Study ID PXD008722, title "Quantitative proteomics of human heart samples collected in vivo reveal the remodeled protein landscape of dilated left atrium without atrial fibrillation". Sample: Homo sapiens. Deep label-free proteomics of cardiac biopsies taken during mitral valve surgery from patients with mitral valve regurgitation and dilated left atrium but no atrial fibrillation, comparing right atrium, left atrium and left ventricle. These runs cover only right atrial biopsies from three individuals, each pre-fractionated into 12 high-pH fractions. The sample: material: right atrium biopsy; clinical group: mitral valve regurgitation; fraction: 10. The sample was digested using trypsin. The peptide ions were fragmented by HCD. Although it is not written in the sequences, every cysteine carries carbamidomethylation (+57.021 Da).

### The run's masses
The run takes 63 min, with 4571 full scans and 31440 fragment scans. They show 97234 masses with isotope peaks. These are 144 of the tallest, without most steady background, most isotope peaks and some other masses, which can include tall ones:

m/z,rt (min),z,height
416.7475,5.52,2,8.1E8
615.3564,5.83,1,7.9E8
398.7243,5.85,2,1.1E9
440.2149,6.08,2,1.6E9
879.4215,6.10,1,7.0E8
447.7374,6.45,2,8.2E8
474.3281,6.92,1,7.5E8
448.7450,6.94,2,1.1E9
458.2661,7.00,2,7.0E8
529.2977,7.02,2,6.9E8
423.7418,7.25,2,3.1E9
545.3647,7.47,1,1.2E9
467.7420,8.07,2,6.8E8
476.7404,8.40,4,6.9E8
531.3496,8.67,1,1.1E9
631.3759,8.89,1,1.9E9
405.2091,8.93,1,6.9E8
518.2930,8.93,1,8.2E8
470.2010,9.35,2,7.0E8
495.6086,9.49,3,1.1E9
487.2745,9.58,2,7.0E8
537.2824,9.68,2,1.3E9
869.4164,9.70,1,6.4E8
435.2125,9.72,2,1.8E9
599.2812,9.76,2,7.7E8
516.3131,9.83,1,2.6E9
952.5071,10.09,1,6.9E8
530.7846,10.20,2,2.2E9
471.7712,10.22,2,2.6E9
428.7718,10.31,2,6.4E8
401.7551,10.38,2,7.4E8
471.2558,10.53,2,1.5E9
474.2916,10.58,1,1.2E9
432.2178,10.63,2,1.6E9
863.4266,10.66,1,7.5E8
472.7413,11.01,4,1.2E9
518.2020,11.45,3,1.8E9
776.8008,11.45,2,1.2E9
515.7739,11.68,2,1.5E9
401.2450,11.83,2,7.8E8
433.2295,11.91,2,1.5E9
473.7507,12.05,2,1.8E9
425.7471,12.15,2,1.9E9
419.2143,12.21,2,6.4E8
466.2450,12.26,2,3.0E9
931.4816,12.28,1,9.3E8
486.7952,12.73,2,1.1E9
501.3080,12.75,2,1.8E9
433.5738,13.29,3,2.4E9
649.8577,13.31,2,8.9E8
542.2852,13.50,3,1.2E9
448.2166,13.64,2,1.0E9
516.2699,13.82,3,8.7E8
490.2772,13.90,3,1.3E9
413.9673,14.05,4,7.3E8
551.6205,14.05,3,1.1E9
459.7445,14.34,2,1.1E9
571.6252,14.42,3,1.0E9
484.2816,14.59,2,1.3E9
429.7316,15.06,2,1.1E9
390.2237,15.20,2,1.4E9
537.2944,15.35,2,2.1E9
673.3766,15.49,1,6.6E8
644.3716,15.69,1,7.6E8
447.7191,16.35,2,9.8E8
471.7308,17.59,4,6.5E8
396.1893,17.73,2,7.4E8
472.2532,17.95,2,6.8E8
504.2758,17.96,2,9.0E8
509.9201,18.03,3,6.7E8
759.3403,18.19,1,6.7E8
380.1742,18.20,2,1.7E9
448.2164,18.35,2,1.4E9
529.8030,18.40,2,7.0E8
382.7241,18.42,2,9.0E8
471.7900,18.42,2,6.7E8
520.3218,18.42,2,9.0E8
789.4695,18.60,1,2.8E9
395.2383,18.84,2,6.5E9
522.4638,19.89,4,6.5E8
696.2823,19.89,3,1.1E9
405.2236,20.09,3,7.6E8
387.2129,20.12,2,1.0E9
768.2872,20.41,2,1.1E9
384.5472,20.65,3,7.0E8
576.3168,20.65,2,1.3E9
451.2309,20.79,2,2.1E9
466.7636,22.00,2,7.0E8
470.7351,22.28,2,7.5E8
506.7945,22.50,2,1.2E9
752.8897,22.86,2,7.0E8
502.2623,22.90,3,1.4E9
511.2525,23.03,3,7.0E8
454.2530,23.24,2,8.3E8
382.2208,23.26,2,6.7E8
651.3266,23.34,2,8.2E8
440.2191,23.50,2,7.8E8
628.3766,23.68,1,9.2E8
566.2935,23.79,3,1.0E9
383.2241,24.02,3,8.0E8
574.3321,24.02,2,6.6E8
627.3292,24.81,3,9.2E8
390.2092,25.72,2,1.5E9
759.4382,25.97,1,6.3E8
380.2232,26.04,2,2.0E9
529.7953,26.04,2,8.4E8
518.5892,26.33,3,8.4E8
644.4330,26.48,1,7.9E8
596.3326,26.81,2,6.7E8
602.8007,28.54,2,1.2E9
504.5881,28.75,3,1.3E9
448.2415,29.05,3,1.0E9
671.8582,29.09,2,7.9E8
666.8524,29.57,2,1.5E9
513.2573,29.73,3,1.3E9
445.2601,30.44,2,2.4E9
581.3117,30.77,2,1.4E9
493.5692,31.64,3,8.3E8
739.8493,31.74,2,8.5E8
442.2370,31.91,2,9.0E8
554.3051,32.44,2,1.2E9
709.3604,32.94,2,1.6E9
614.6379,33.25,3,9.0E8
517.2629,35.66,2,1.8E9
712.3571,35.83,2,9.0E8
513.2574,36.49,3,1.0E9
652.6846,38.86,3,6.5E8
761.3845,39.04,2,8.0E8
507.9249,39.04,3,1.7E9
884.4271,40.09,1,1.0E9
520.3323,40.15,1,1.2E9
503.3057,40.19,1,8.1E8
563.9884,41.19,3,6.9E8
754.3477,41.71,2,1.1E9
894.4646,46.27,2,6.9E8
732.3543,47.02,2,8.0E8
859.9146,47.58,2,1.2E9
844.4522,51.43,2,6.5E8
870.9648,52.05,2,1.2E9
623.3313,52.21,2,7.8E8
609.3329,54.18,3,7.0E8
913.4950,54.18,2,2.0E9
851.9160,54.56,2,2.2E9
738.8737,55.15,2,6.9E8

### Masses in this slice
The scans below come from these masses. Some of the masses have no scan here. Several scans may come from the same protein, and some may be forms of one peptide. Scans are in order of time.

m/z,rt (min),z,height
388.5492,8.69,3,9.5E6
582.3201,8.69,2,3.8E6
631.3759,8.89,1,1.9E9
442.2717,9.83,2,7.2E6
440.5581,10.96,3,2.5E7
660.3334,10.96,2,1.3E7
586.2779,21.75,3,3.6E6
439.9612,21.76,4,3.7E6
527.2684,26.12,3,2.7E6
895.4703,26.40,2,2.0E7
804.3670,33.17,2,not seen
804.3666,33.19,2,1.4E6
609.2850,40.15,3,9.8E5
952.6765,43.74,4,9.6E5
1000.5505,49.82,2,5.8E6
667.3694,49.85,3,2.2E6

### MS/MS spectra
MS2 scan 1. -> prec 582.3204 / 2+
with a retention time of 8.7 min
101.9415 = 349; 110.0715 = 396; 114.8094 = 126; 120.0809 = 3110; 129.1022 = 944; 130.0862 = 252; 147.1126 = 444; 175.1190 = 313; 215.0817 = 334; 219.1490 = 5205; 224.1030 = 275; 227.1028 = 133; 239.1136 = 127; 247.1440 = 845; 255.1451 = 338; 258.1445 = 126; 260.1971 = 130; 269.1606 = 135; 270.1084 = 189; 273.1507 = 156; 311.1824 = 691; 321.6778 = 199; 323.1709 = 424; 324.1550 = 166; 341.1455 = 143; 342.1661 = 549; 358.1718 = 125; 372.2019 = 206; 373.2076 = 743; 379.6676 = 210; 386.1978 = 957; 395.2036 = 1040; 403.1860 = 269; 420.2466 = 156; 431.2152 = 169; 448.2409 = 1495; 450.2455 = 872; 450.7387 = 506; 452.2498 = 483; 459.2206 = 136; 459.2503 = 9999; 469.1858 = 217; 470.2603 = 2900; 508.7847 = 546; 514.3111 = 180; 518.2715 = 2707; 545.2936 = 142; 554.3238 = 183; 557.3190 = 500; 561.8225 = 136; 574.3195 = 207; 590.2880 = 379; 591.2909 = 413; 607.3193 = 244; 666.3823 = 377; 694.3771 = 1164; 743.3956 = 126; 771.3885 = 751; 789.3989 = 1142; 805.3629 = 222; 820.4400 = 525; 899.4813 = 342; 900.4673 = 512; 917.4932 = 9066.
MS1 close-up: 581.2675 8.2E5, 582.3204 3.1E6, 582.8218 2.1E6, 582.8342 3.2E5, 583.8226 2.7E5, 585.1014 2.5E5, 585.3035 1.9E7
Peak assignments:
147.11,y1
373.21,y3
470.26,y4
607.32,y5
820.44,y7
917.49,y8
459.25,y8(2+)
508.78,y9(2+)
247.14,b2
557.32,b5
694.38,b6
129.10,y1-H2O
130.09,y1-NH3
258.14,y2-H2O
452.25,y4-H2O
590.29,y5-NH3
899.48,y8-H2O
900.47,y8-NH3
450.25,y8-H2O(2+)
450.74,y8-NH3(2+)
219.15,a2
666.38,a6
227.10,int PE
311.18,int PGR
324.16,int PPE
448.24,int PGRH
545.29,int PGRHP
110.07,immonium H
120.08,immonium F
Peptide candidates:
* FVPGRHPPEK: very strong
Protein: Heat shock 70 kDa protein 12B (HSPA12B, Q96MM6)

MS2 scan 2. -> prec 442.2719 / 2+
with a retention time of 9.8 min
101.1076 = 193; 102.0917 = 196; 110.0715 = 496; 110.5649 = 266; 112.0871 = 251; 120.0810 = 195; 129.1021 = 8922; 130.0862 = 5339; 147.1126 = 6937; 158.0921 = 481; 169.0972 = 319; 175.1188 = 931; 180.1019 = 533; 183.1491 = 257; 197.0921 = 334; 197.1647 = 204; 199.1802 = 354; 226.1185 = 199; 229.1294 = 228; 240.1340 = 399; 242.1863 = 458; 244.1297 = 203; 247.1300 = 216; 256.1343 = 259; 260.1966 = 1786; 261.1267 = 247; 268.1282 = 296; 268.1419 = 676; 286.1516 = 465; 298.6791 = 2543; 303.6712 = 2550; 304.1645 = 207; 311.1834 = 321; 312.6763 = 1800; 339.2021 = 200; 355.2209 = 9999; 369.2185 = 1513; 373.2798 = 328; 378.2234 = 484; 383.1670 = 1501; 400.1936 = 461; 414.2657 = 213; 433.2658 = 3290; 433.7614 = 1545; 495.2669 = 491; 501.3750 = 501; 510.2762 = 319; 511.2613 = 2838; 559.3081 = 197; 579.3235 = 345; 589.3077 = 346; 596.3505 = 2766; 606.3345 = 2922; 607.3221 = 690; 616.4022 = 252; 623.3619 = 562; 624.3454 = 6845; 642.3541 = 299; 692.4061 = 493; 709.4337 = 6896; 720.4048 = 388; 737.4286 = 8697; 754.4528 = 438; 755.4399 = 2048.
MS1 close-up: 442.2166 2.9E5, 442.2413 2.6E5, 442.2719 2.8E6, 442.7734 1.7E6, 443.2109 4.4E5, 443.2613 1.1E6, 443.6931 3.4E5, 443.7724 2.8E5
Peak assignments:
147.11,y1
260.20,y2
373.28,y3
501.38,y4
616.40,y5
268.14,b2
383.17,b3
511.26,b4
256.13,b4(2+)
624.35,b5
312.68,b5(2+)
737.43,b6
369.22,b6(2+)
129.10,y1-H2O
130.09,y1-NH3
242.19,y2-H2O
247.13,b4-H2O(2+)
606.33,b5-H2O
607.32,b5-NH3
303.67,b5-H2O(2+)
304.16,b5-NH3(2+)
720.40,b6-NH3
596.35,a5
709.43,a6
433.27,p-H2O(2+)
433.76,p-NH3(2+)
244.13,int DK
101.11,immonium K
112.09,immonium R-NH3
Peptide candidates:
* [Gln->pyro-Glu]-QRDKLIK: very strong
Protein: NADH dehydrogenase [ubiquinone] iron-sulfur protein 5 (NDUFS5, O43920)

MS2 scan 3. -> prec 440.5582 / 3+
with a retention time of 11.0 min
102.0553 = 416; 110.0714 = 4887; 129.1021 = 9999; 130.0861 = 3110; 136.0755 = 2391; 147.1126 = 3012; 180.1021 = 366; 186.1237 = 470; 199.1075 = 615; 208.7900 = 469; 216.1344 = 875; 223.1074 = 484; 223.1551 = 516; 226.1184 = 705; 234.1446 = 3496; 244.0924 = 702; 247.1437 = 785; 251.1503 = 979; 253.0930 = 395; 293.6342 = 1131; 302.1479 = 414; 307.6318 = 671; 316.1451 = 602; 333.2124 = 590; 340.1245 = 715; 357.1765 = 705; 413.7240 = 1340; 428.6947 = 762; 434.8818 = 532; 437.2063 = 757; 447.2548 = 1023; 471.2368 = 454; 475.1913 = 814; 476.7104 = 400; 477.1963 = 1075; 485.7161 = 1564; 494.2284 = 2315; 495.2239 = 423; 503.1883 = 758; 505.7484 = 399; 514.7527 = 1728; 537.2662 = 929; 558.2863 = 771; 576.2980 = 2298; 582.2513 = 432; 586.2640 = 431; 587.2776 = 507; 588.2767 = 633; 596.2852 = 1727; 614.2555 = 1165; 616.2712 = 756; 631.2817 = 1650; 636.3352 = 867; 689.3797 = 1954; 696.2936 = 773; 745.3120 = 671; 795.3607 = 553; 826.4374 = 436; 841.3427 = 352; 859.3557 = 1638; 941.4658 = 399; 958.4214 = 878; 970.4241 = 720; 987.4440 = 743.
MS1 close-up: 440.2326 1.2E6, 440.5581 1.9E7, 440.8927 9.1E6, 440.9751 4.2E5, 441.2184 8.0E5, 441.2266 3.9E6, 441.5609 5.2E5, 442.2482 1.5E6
Peak assignments:
147.11,y1
234.14,y2
333.21,y3
447.25,y4
576.30,y5
689.38,y6
826.44,y7
413.72,y7(2+)
941.47,y8
471.24,y8(2+)
514.75,y9(2+)
596.29,y10(2+)
494.23,b4
631.28,b5
316.15,b5(2+)
437.21,b7(2+)
987.44,b8
587.28,b10(2+)
129.10,y1-H2O
130.09,y1-NH3
216.13,y2-H2O
558.29,y5-H2O
505.75,y9-H2O(2+)
477.20,b4-NH3
614.26,b5-NH3
307.63,b5-NH3(2+)
428.69,b7-NH3(2+)
970.42,b8-NH3
485.72,b8-NH3(2+)
434.88,p-NH3(3+)
223.16,int HL-CO
244.09,int EN
251.15,int HL
253.09,int DH
340.12,int SDH
357.18,int LEN
503.19,int YSDH
102.06,immonium E
110.07,immonium H
136.08,immonium Y
Peptide candidates:
* KYSDHLENVSK: very strong
Protein: Tripartite motif-containing protein 55 (TRIM55, Q9BYV6)

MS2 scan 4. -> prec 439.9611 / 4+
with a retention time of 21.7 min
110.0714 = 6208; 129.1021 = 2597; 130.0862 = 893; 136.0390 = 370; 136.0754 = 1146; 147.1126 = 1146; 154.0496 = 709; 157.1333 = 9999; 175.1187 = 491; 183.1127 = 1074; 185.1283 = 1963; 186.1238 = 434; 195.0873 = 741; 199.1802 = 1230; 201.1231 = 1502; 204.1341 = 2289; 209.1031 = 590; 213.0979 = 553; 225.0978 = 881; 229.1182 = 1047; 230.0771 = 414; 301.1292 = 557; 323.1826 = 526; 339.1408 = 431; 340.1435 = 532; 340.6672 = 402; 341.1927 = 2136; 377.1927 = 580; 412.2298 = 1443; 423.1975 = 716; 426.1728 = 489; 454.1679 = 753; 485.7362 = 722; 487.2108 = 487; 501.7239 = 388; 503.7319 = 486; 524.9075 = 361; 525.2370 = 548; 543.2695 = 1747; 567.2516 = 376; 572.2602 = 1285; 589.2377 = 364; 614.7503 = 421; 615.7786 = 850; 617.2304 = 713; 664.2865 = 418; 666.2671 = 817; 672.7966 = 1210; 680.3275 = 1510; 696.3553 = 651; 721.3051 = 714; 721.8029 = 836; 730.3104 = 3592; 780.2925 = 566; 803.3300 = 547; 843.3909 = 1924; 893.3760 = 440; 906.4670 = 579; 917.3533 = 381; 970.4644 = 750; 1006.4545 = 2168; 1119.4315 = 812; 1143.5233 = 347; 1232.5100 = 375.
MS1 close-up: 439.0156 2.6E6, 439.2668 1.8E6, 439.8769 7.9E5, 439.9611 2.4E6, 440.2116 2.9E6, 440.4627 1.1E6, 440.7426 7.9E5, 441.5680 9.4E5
Peak assignments:
147.11,y1
204.13,y2
341.19,y3
412.23,y4
543.27,y5
680.33,y6
340.67,y6(2+)
843.39,y7
1006.45,y8
503.73,y8(2+)
1143.52,y9
572.26,y9(2+)
615.78,y10(2+)
672.80,y11(2+)
730.31,y12(2+)
487.21,y12(3+)
524.91,y13(3+)
185.13,b2
129.10,y1-H2O
130.09,y1-NH3
186.12,y2-H2O
323.18,y3-H2O
721.31,y12-H2O(2+)
721.80,y12-NH3(2+)
157.13,a2
195.09,int HG
201.12,int LN[Deamidated]-CO
209.10,int AH
225.10,int SH
229.12,int LN[Deamidated]
230.08,int N[Deamidated]N
301.13,int HY
339.14,int NSH
340.14,int HMA
454.17,int N[Deamidated]NSH
110.07,immonium H
136.08,immonium Y
525.24,y13(3+) isotope
Peptide candidates:
* ALLN[Deamidated]NSHYYHMAHGK: strong
Protein: Dihydrolipoyl dehydrogenase, mitochondrial (DLD, P09622)

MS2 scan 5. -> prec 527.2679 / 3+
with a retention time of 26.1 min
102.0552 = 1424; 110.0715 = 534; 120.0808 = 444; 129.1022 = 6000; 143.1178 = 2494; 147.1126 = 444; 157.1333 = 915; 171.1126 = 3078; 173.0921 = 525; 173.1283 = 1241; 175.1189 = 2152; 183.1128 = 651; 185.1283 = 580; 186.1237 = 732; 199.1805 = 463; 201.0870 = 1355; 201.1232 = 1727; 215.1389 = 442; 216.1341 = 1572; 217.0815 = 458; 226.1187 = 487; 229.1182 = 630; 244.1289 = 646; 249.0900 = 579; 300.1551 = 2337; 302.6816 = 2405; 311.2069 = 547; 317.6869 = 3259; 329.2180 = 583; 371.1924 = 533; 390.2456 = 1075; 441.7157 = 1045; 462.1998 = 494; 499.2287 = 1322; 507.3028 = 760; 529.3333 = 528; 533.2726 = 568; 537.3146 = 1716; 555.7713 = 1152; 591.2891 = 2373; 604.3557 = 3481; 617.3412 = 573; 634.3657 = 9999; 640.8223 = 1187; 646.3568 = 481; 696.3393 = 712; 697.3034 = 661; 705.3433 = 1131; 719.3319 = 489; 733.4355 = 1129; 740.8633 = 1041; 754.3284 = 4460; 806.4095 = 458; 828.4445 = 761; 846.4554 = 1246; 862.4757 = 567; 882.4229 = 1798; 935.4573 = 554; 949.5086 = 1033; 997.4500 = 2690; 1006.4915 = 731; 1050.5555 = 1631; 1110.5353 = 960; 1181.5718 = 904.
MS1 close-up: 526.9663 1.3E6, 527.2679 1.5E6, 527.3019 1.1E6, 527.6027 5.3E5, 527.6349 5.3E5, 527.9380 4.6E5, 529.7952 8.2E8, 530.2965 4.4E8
Peak assignments:
175.12,y1
697.30,y5
754.33,y6
882.42,y7
441.72,y7(2+)
997.45,y8
499.23,y8(2+)
1110.54,y9
555.77,y9(2+)
1181.57,y10
591.29,y10(2+)
640.82,y11(2+)
705.34,y12(2+)
740.86,y13(2+)
171.11,b2
300.16,b3
696.34,y12-H2O(2+)
143.12,a2
371.19,int AEVA
102.06,immonium E
120.08,immonium F
Peptide candidates:
* VAEVALDKGCSQFR: very strong
Protein: Thialysine N-epsilon-acetyltransferase (SAT2, Q96F10)

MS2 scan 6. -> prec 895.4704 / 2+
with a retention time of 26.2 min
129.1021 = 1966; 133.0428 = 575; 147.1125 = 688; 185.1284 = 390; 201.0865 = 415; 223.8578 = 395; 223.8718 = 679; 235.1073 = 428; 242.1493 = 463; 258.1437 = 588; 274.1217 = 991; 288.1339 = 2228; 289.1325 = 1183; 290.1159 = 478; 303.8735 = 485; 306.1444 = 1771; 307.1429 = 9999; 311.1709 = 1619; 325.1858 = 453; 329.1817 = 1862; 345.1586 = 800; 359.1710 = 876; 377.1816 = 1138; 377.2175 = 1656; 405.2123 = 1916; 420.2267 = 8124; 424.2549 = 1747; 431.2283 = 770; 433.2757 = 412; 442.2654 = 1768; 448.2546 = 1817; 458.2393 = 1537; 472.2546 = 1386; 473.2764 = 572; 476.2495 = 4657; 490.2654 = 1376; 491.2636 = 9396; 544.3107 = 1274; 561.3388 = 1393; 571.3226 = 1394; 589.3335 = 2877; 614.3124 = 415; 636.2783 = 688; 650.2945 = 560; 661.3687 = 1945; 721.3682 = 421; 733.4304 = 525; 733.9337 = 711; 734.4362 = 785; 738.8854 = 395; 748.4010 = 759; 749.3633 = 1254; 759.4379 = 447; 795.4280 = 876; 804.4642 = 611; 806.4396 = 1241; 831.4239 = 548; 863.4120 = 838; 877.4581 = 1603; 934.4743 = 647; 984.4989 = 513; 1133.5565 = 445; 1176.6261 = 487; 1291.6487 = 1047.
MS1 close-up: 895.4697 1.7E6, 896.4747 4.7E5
Peak assignments:
147.11,y1
433.28,y4
806.44,y7
1176.63,y10
1291.65,y11
738.89,y13(2+)
795.43,y14(2+)
201.09,b2
614.31,b6
984.50,b9
129.10,y1-H2O
749.36,b14-H2O(2+)
Peptide candidates:
* AELGKDLQEPEFSAKK: strong
Protein: Histamine N-methyltransferase (HNMT, P50135)

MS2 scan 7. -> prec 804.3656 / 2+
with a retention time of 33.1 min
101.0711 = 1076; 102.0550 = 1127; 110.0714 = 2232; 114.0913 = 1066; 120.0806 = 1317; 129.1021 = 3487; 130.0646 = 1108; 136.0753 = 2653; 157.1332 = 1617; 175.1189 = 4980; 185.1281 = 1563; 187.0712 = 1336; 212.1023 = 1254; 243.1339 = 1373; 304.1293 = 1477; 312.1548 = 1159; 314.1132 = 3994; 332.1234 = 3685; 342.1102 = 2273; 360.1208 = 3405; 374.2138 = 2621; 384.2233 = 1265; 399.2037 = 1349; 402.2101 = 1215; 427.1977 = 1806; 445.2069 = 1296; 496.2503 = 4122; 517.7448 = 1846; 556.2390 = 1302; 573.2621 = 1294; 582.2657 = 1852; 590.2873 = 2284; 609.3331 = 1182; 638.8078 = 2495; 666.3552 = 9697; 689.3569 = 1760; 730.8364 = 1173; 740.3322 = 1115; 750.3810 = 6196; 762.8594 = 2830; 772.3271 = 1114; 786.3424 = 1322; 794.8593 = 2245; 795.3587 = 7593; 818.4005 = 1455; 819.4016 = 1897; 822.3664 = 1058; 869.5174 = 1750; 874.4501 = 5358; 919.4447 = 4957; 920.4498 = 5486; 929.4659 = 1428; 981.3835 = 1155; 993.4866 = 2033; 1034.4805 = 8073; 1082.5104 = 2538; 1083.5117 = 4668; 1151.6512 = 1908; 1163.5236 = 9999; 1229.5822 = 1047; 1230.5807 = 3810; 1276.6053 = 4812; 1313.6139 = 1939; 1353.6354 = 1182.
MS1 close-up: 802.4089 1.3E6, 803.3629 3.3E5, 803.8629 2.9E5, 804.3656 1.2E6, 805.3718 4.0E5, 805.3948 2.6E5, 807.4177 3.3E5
Peak assignments:
175.12,y1
496.25,y4
609.33,y5
666.36,y6
402.21,y7(2+)
874.45,y8
1034.48,y9
517.74,y9(2+)
1163.52,y10
582.27,y10(2+)
1276.61,y11
638.81,y11(2+)
332.12,b2
445.21,b3
573.26,y10-H2O(2+)
730.84,y12-H2O(2+)
314.11,b2-H2O
427.20,b3-H2O
556.24,b4-H2O
981.38,b8-H2O
102.06,a1
304.13,a2
795.36,p-H2O(2+)
243.13,int IE
110.07,immonium H
136.08,immonium Y
Peptide candidates:
* EW[Oxidation]IECAHGIGYTR: moderate
Protein: NADH dehydrogenase [ubiquinone] iron-sulfur protein 5 (NDUFS5, O43920), if the peptide is right

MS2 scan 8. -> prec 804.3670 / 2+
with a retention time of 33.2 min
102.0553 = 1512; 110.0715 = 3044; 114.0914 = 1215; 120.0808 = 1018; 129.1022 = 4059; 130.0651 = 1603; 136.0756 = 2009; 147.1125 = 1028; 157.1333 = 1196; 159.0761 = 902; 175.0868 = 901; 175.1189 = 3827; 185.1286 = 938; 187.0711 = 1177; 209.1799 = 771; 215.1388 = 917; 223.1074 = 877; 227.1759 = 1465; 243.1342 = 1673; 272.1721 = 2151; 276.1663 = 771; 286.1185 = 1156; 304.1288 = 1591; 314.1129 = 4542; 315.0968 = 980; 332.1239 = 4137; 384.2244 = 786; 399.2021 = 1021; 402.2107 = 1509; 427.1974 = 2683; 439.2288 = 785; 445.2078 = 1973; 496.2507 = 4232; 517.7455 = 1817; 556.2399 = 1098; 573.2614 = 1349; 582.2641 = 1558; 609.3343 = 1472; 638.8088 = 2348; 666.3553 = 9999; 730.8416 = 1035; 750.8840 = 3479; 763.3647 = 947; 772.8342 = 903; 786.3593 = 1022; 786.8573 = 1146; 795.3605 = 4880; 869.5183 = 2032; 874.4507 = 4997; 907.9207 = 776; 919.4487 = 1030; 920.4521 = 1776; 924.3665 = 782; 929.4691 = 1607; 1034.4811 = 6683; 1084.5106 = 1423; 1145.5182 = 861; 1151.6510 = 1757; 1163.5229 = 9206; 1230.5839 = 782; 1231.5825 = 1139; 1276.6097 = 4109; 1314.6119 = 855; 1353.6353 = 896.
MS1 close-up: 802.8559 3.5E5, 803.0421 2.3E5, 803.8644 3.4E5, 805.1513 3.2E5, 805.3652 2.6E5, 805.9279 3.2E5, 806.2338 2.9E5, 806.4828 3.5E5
Peak assignments:
175.12,y1
276.17,y2
439.23,y3
496.25,y4
609.33,y5
666.36,y6
402.21,y7(2+)
874.45,y8
1034.48,y9
517.75,y9(2+)
1163.52,y10
582.26,y10(2+)
1276.61,y11
638.81,y11(2+)
332.12,b2
445.21,b3
1145.52,y10-H2O
573.26,y10-H2O(2+)
730.84,y12-H2O(2+)
314.11,b2-H2O
427.20,b3-H2O
556.24,b4-H2O
924.37,b7-H2O
102.06,a1
304.13,a2
795.36,p-H2O(2+)
215.14,int IE-CO
243.13,int IE
110.07,immonium H
136.08,immonium Y
Peptide candidates:
* EW[Oxidation]IECAHGIGYTR: moderate
Protein: NADH dehydrogenase [ubiquinone] iron-sulfur protein 5 (NDUFS5, O43920), if the peptide is right

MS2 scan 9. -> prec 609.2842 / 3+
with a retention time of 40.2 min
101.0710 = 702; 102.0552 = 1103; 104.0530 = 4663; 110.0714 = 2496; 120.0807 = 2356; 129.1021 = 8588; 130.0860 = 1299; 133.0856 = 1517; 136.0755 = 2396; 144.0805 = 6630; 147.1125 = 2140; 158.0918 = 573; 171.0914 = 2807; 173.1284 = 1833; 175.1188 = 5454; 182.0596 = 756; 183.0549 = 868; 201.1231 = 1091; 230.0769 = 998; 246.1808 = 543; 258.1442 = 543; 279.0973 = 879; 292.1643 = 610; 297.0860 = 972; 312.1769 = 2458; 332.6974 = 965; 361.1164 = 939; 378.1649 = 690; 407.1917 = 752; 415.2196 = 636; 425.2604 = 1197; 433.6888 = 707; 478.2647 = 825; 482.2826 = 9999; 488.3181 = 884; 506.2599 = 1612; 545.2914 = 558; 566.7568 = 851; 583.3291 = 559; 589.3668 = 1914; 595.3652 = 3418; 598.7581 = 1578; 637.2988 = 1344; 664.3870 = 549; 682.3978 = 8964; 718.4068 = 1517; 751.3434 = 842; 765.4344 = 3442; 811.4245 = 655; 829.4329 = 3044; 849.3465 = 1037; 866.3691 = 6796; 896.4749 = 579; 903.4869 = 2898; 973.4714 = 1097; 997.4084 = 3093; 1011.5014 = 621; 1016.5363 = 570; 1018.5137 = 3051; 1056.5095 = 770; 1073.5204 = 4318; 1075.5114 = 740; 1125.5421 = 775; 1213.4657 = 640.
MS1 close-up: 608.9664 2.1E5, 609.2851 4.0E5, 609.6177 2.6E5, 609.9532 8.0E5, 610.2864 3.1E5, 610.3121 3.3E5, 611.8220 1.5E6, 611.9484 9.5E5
Peak assignments:
175.12,y1
312.18,y2
425.26,y3
482.28,y4
595.37,y5
682.40,y6
829.43,y7
415.22,y7(2+)
292.16,b2
407.19,b3
506.26,b4
637.30,b5
751.34,b6
866.37,b7
433.69,b7(2+)
997.41,b8
158.09,y1-NH3
664.39,y6-H2O
332.70,y6-H2O(2+)
765.43,y7-CH4SO
811.42,y7-H2O
896.47,y8-CH4SO
1011.50,y9-CH4SO
1125.54,y10-CH4SO
849.35,b7-NH3
1213.47,b10-H2O
478.26,a4
173.13,int SL-CO
201.12,int SL
230.08,int ND
258.14,int SLG
279.10,int YD
361.12,int MND
378.16,int YDV
104.05,immonium M
110.07,immonium H
136.08,immonium Y
Peptide candidates:
* KYDVMNDMM[Oxidation]SLGIHR: very strong
Protein: 2-methoxy-6-polyprenyl-1,4-benzoquinol methylase, mitochondrial (COQ5, Q5HYK3)

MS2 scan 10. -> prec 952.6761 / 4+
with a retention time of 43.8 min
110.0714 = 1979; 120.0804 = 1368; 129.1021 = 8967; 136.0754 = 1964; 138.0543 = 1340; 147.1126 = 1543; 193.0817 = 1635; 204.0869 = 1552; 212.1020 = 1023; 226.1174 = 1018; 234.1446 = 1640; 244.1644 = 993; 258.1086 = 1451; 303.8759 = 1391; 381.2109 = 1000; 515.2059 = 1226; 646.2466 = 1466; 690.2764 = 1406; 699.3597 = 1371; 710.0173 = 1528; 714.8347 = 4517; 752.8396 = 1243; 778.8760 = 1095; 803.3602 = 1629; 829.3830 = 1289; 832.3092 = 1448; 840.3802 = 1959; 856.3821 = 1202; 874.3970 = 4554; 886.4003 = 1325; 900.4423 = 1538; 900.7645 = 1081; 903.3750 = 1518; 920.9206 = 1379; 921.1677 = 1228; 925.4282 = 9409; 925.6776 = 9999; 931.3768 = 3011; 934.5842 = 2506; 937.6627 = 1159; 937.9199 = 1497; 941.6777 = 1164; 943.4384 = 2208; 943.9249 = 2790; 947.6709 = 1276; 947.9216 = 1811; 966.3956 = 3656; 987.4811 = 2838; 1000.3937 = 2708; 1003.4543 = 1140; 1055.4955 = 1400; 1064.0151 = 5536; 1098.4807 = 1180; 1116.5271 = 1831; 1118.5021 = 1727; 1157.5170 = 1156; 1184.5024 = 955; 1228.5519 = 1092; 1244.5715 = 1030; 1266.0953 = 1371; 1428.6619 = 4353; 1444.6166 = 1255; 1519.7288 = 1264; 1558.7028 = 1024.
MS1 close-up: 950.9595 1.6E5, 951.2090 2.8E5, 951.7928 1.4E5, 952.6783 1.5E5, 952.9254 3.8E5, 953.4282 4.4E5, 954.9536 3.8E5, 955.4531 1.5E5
Peak assignments:
193.08,y2
966.40,y10
690.28,b7
803.36,b8
874.40,b9
987.48,b10
1116.53,b11
1244.57,b13
1558.70,b16
856.38,b9-H2O
947.92,p-H2O(4+)
Peptide candidates:
* LAGDM[Oxidation]GELALEGAEGQVEGSAPDKEAGNQPQSSDGTTSS isolated at M+1: strong
Protein: cAMP-dependent protein kinase inhibitor gamma (PKIG, Q9Y2B9)

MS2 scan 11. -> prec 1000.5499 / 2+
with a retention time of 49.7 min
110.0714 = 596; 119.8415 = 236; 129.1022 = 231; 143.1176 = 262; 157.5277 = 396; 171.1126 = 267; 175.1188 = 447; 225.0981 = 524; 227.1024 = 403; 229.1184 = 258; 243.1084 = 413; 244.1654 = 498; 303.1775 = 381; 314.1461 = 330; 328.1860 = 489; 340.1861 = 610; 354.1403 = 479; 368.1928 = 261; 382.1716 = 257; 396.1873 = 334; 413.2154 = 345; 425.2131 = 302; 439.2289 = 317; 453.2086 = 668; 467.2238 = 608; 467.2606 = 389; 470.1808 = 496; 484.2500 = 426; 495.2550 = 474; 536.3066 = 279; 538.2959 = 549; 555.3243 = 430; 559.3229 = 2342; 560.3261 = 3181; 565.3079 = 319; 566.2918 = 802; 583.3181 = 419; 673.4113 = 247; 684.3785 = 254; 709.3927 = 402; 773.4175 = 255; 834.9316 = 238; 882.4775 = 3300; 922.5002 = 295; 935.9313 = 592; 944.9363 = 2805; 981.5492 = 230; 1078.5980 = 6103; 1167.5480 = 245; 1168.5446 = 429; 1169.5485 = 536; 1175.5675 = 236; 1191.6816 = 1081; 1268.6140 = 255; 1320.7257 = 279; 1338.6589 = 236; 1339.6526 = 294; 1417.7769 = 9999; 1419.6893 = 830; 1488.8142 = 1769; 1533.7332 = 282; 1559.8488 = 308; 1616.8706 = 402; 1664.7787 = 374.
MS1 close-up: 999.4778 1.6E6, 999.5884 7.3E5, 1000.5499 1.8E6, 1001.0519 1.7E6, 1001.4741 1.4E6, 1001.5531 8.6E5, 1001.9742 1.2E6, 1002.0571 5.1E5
Peak assignments:
175.12,y1
303.18,y3
684.38,y8
882.48,y10
981.55,y11
1078.60,y12
1191.68,y13
1320.73,y14
1417.78,y15
709.39,y15(2+)
1488.81,y16
1559.85,y17
1616.87,y18
171.11,b2
583.32,b7
922.50,b10
495.26,b6-NH3
565.31,b7-H2O
566.29,b7-NH3
143.12,a2
555.32,a7
227.10,int PE
243.11,int NGA
314.15,int NGAA
340.19,int PEL
536.31,int PELPV
Peptide candidates:
* GIVNGAAPELPVPTGGPAVGAR: very strong
Protein: V-type proton ATPase subunit B, brain isoform (ATP6V1B2, P21281)

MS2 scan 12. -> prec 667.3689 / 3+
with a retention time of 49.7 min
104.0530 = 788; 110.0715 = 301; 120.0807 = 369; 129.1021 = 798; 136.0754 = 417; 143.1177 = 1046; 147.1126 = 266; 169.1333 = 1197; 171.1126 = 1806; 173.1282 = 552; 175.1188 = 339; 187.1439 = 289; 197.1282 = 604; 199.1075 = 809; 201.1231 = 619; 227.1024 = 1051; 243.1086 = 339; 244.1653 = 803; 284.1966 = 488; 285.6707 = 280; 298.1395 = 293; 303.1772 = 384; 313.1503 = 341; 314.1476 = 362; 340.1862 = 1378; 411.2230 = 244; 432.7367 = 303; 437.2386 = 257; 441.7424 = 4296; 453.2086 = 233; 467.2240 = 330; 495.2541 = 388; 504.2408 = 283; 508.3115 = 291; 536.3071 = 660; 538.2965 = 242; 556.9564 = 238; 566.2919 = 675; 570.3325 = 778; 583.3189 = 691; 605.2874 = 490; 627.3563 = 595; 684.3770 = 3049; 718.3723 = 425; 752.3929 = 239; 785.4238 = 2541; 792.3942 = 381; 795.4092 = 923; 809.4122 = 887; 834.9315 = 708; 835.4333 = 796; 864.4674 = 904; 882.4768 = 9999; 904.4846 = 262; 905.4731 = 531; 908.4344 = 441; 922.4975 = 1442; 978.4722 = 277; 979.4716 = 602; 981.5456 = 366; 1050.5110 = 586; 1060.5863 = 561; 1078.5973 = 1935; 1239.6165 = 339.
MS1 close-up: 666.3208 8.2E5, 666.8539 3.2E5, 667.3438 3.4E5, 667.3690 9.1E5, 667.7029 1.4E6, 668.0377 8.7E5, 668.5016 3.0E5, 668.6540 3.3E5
Same neutral mass as scan 11, in a different charge state and at about the same time. Shared peaks include that scan's b7, b10, y1, y3, y8, y10, y11 and y12.
Peak assignments:
175.12,y1
303.18,y3
570.33,y6
285.67,y6(2+)
627.36,y7
684.38,y8
785.42,y9
882.48,y10
441.74,y10(2+)
981.55,y11
1078.60,y12
171.11,b2
583.32,b7
809.41,b9
922.50,b10
864.47,y10-H2O
432.74,y10-H2O(2+)
1060.59,y12-H2O
495.25,b6-NH3
566.29,b7-NH3
792.39,b9-NH3
904.48,b10-H2O
905.47,b10-NH3
143.12,a2
169.13,int PV-CO
197.13,int PV
199.11,int PT
227.10,int PE
243.11,int NGA
298.14,int APE
313.15,int PTGG
314.15,int NGAA
340.19,int PEL
411.22,int APEL
437.24,int PELP
536.31,int PELPV
Peptide candidates:
* GIVNGAAPELPVPTGGPAVGAR: very strong
Protein: V-type proton ATPase subunit B, brain isoform (ATP6V1B2, P21281)

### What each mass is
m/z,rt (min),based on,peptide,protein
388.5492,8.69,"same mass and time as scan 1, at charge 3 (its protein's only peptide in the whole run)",FVPGRHPPEK,HSPA12B (rests on one peptide)
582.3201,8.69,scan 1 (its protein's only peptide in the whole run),FVPGRHPPEK,HSPA12B (rests on one peptide)
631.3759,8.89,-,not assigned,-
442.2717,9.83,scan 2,[Gln->pyro-Glu]-QRDKLIK,NDUFS5
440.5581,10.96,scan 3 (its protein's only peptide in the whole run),KYSDHLENVSK,TRIM55 (rests on one peptide)
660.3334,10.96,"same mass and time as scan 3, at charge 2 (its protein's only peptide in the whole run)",KYSDHLENVSK,TRIM55 (rests on one peptide)
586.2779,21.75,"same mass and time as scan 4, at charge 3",ALLN[Deamidated]NSHYYHMAHGK,DLD
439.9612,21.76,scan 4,ALLN[Deamidated]NSHYYHMAHGK,DLD
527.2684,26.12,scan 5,VAEVALDKGCSQFR,SAT2
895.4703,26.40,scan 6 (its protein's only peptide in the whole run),AELGKDLQEPEFSAKK,HNMT (rests on one peptide)
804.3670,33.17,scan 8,EW[Oxidation]IECAHGIGYTR (uncertain),"NDUFS5, if the peptide is right"
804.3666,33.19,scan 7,EW[Oxidation]IECAHGIGYTR (uncertain),"NDUFS5, if the peptide is right"
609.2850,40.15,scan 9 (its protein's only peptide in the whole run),KYDVMNDMM[Oxidation]SLGIHR,COQ5 (rests on one peptide)
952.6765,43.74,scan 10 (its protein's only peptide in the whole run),LAGDM[Oxidation]GELALEGAEGQVEGSAPDKEAGNQPQSSDGTTSS isolated at M+1,PKIG (rests on one peptide)
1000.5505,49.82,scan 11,GIVNGAAPELPVPTGGPAVGAR,ATP6V1B2
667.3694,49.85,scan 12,GIVNGAAPELPVPTGGPAVGAR,ATP6V1B2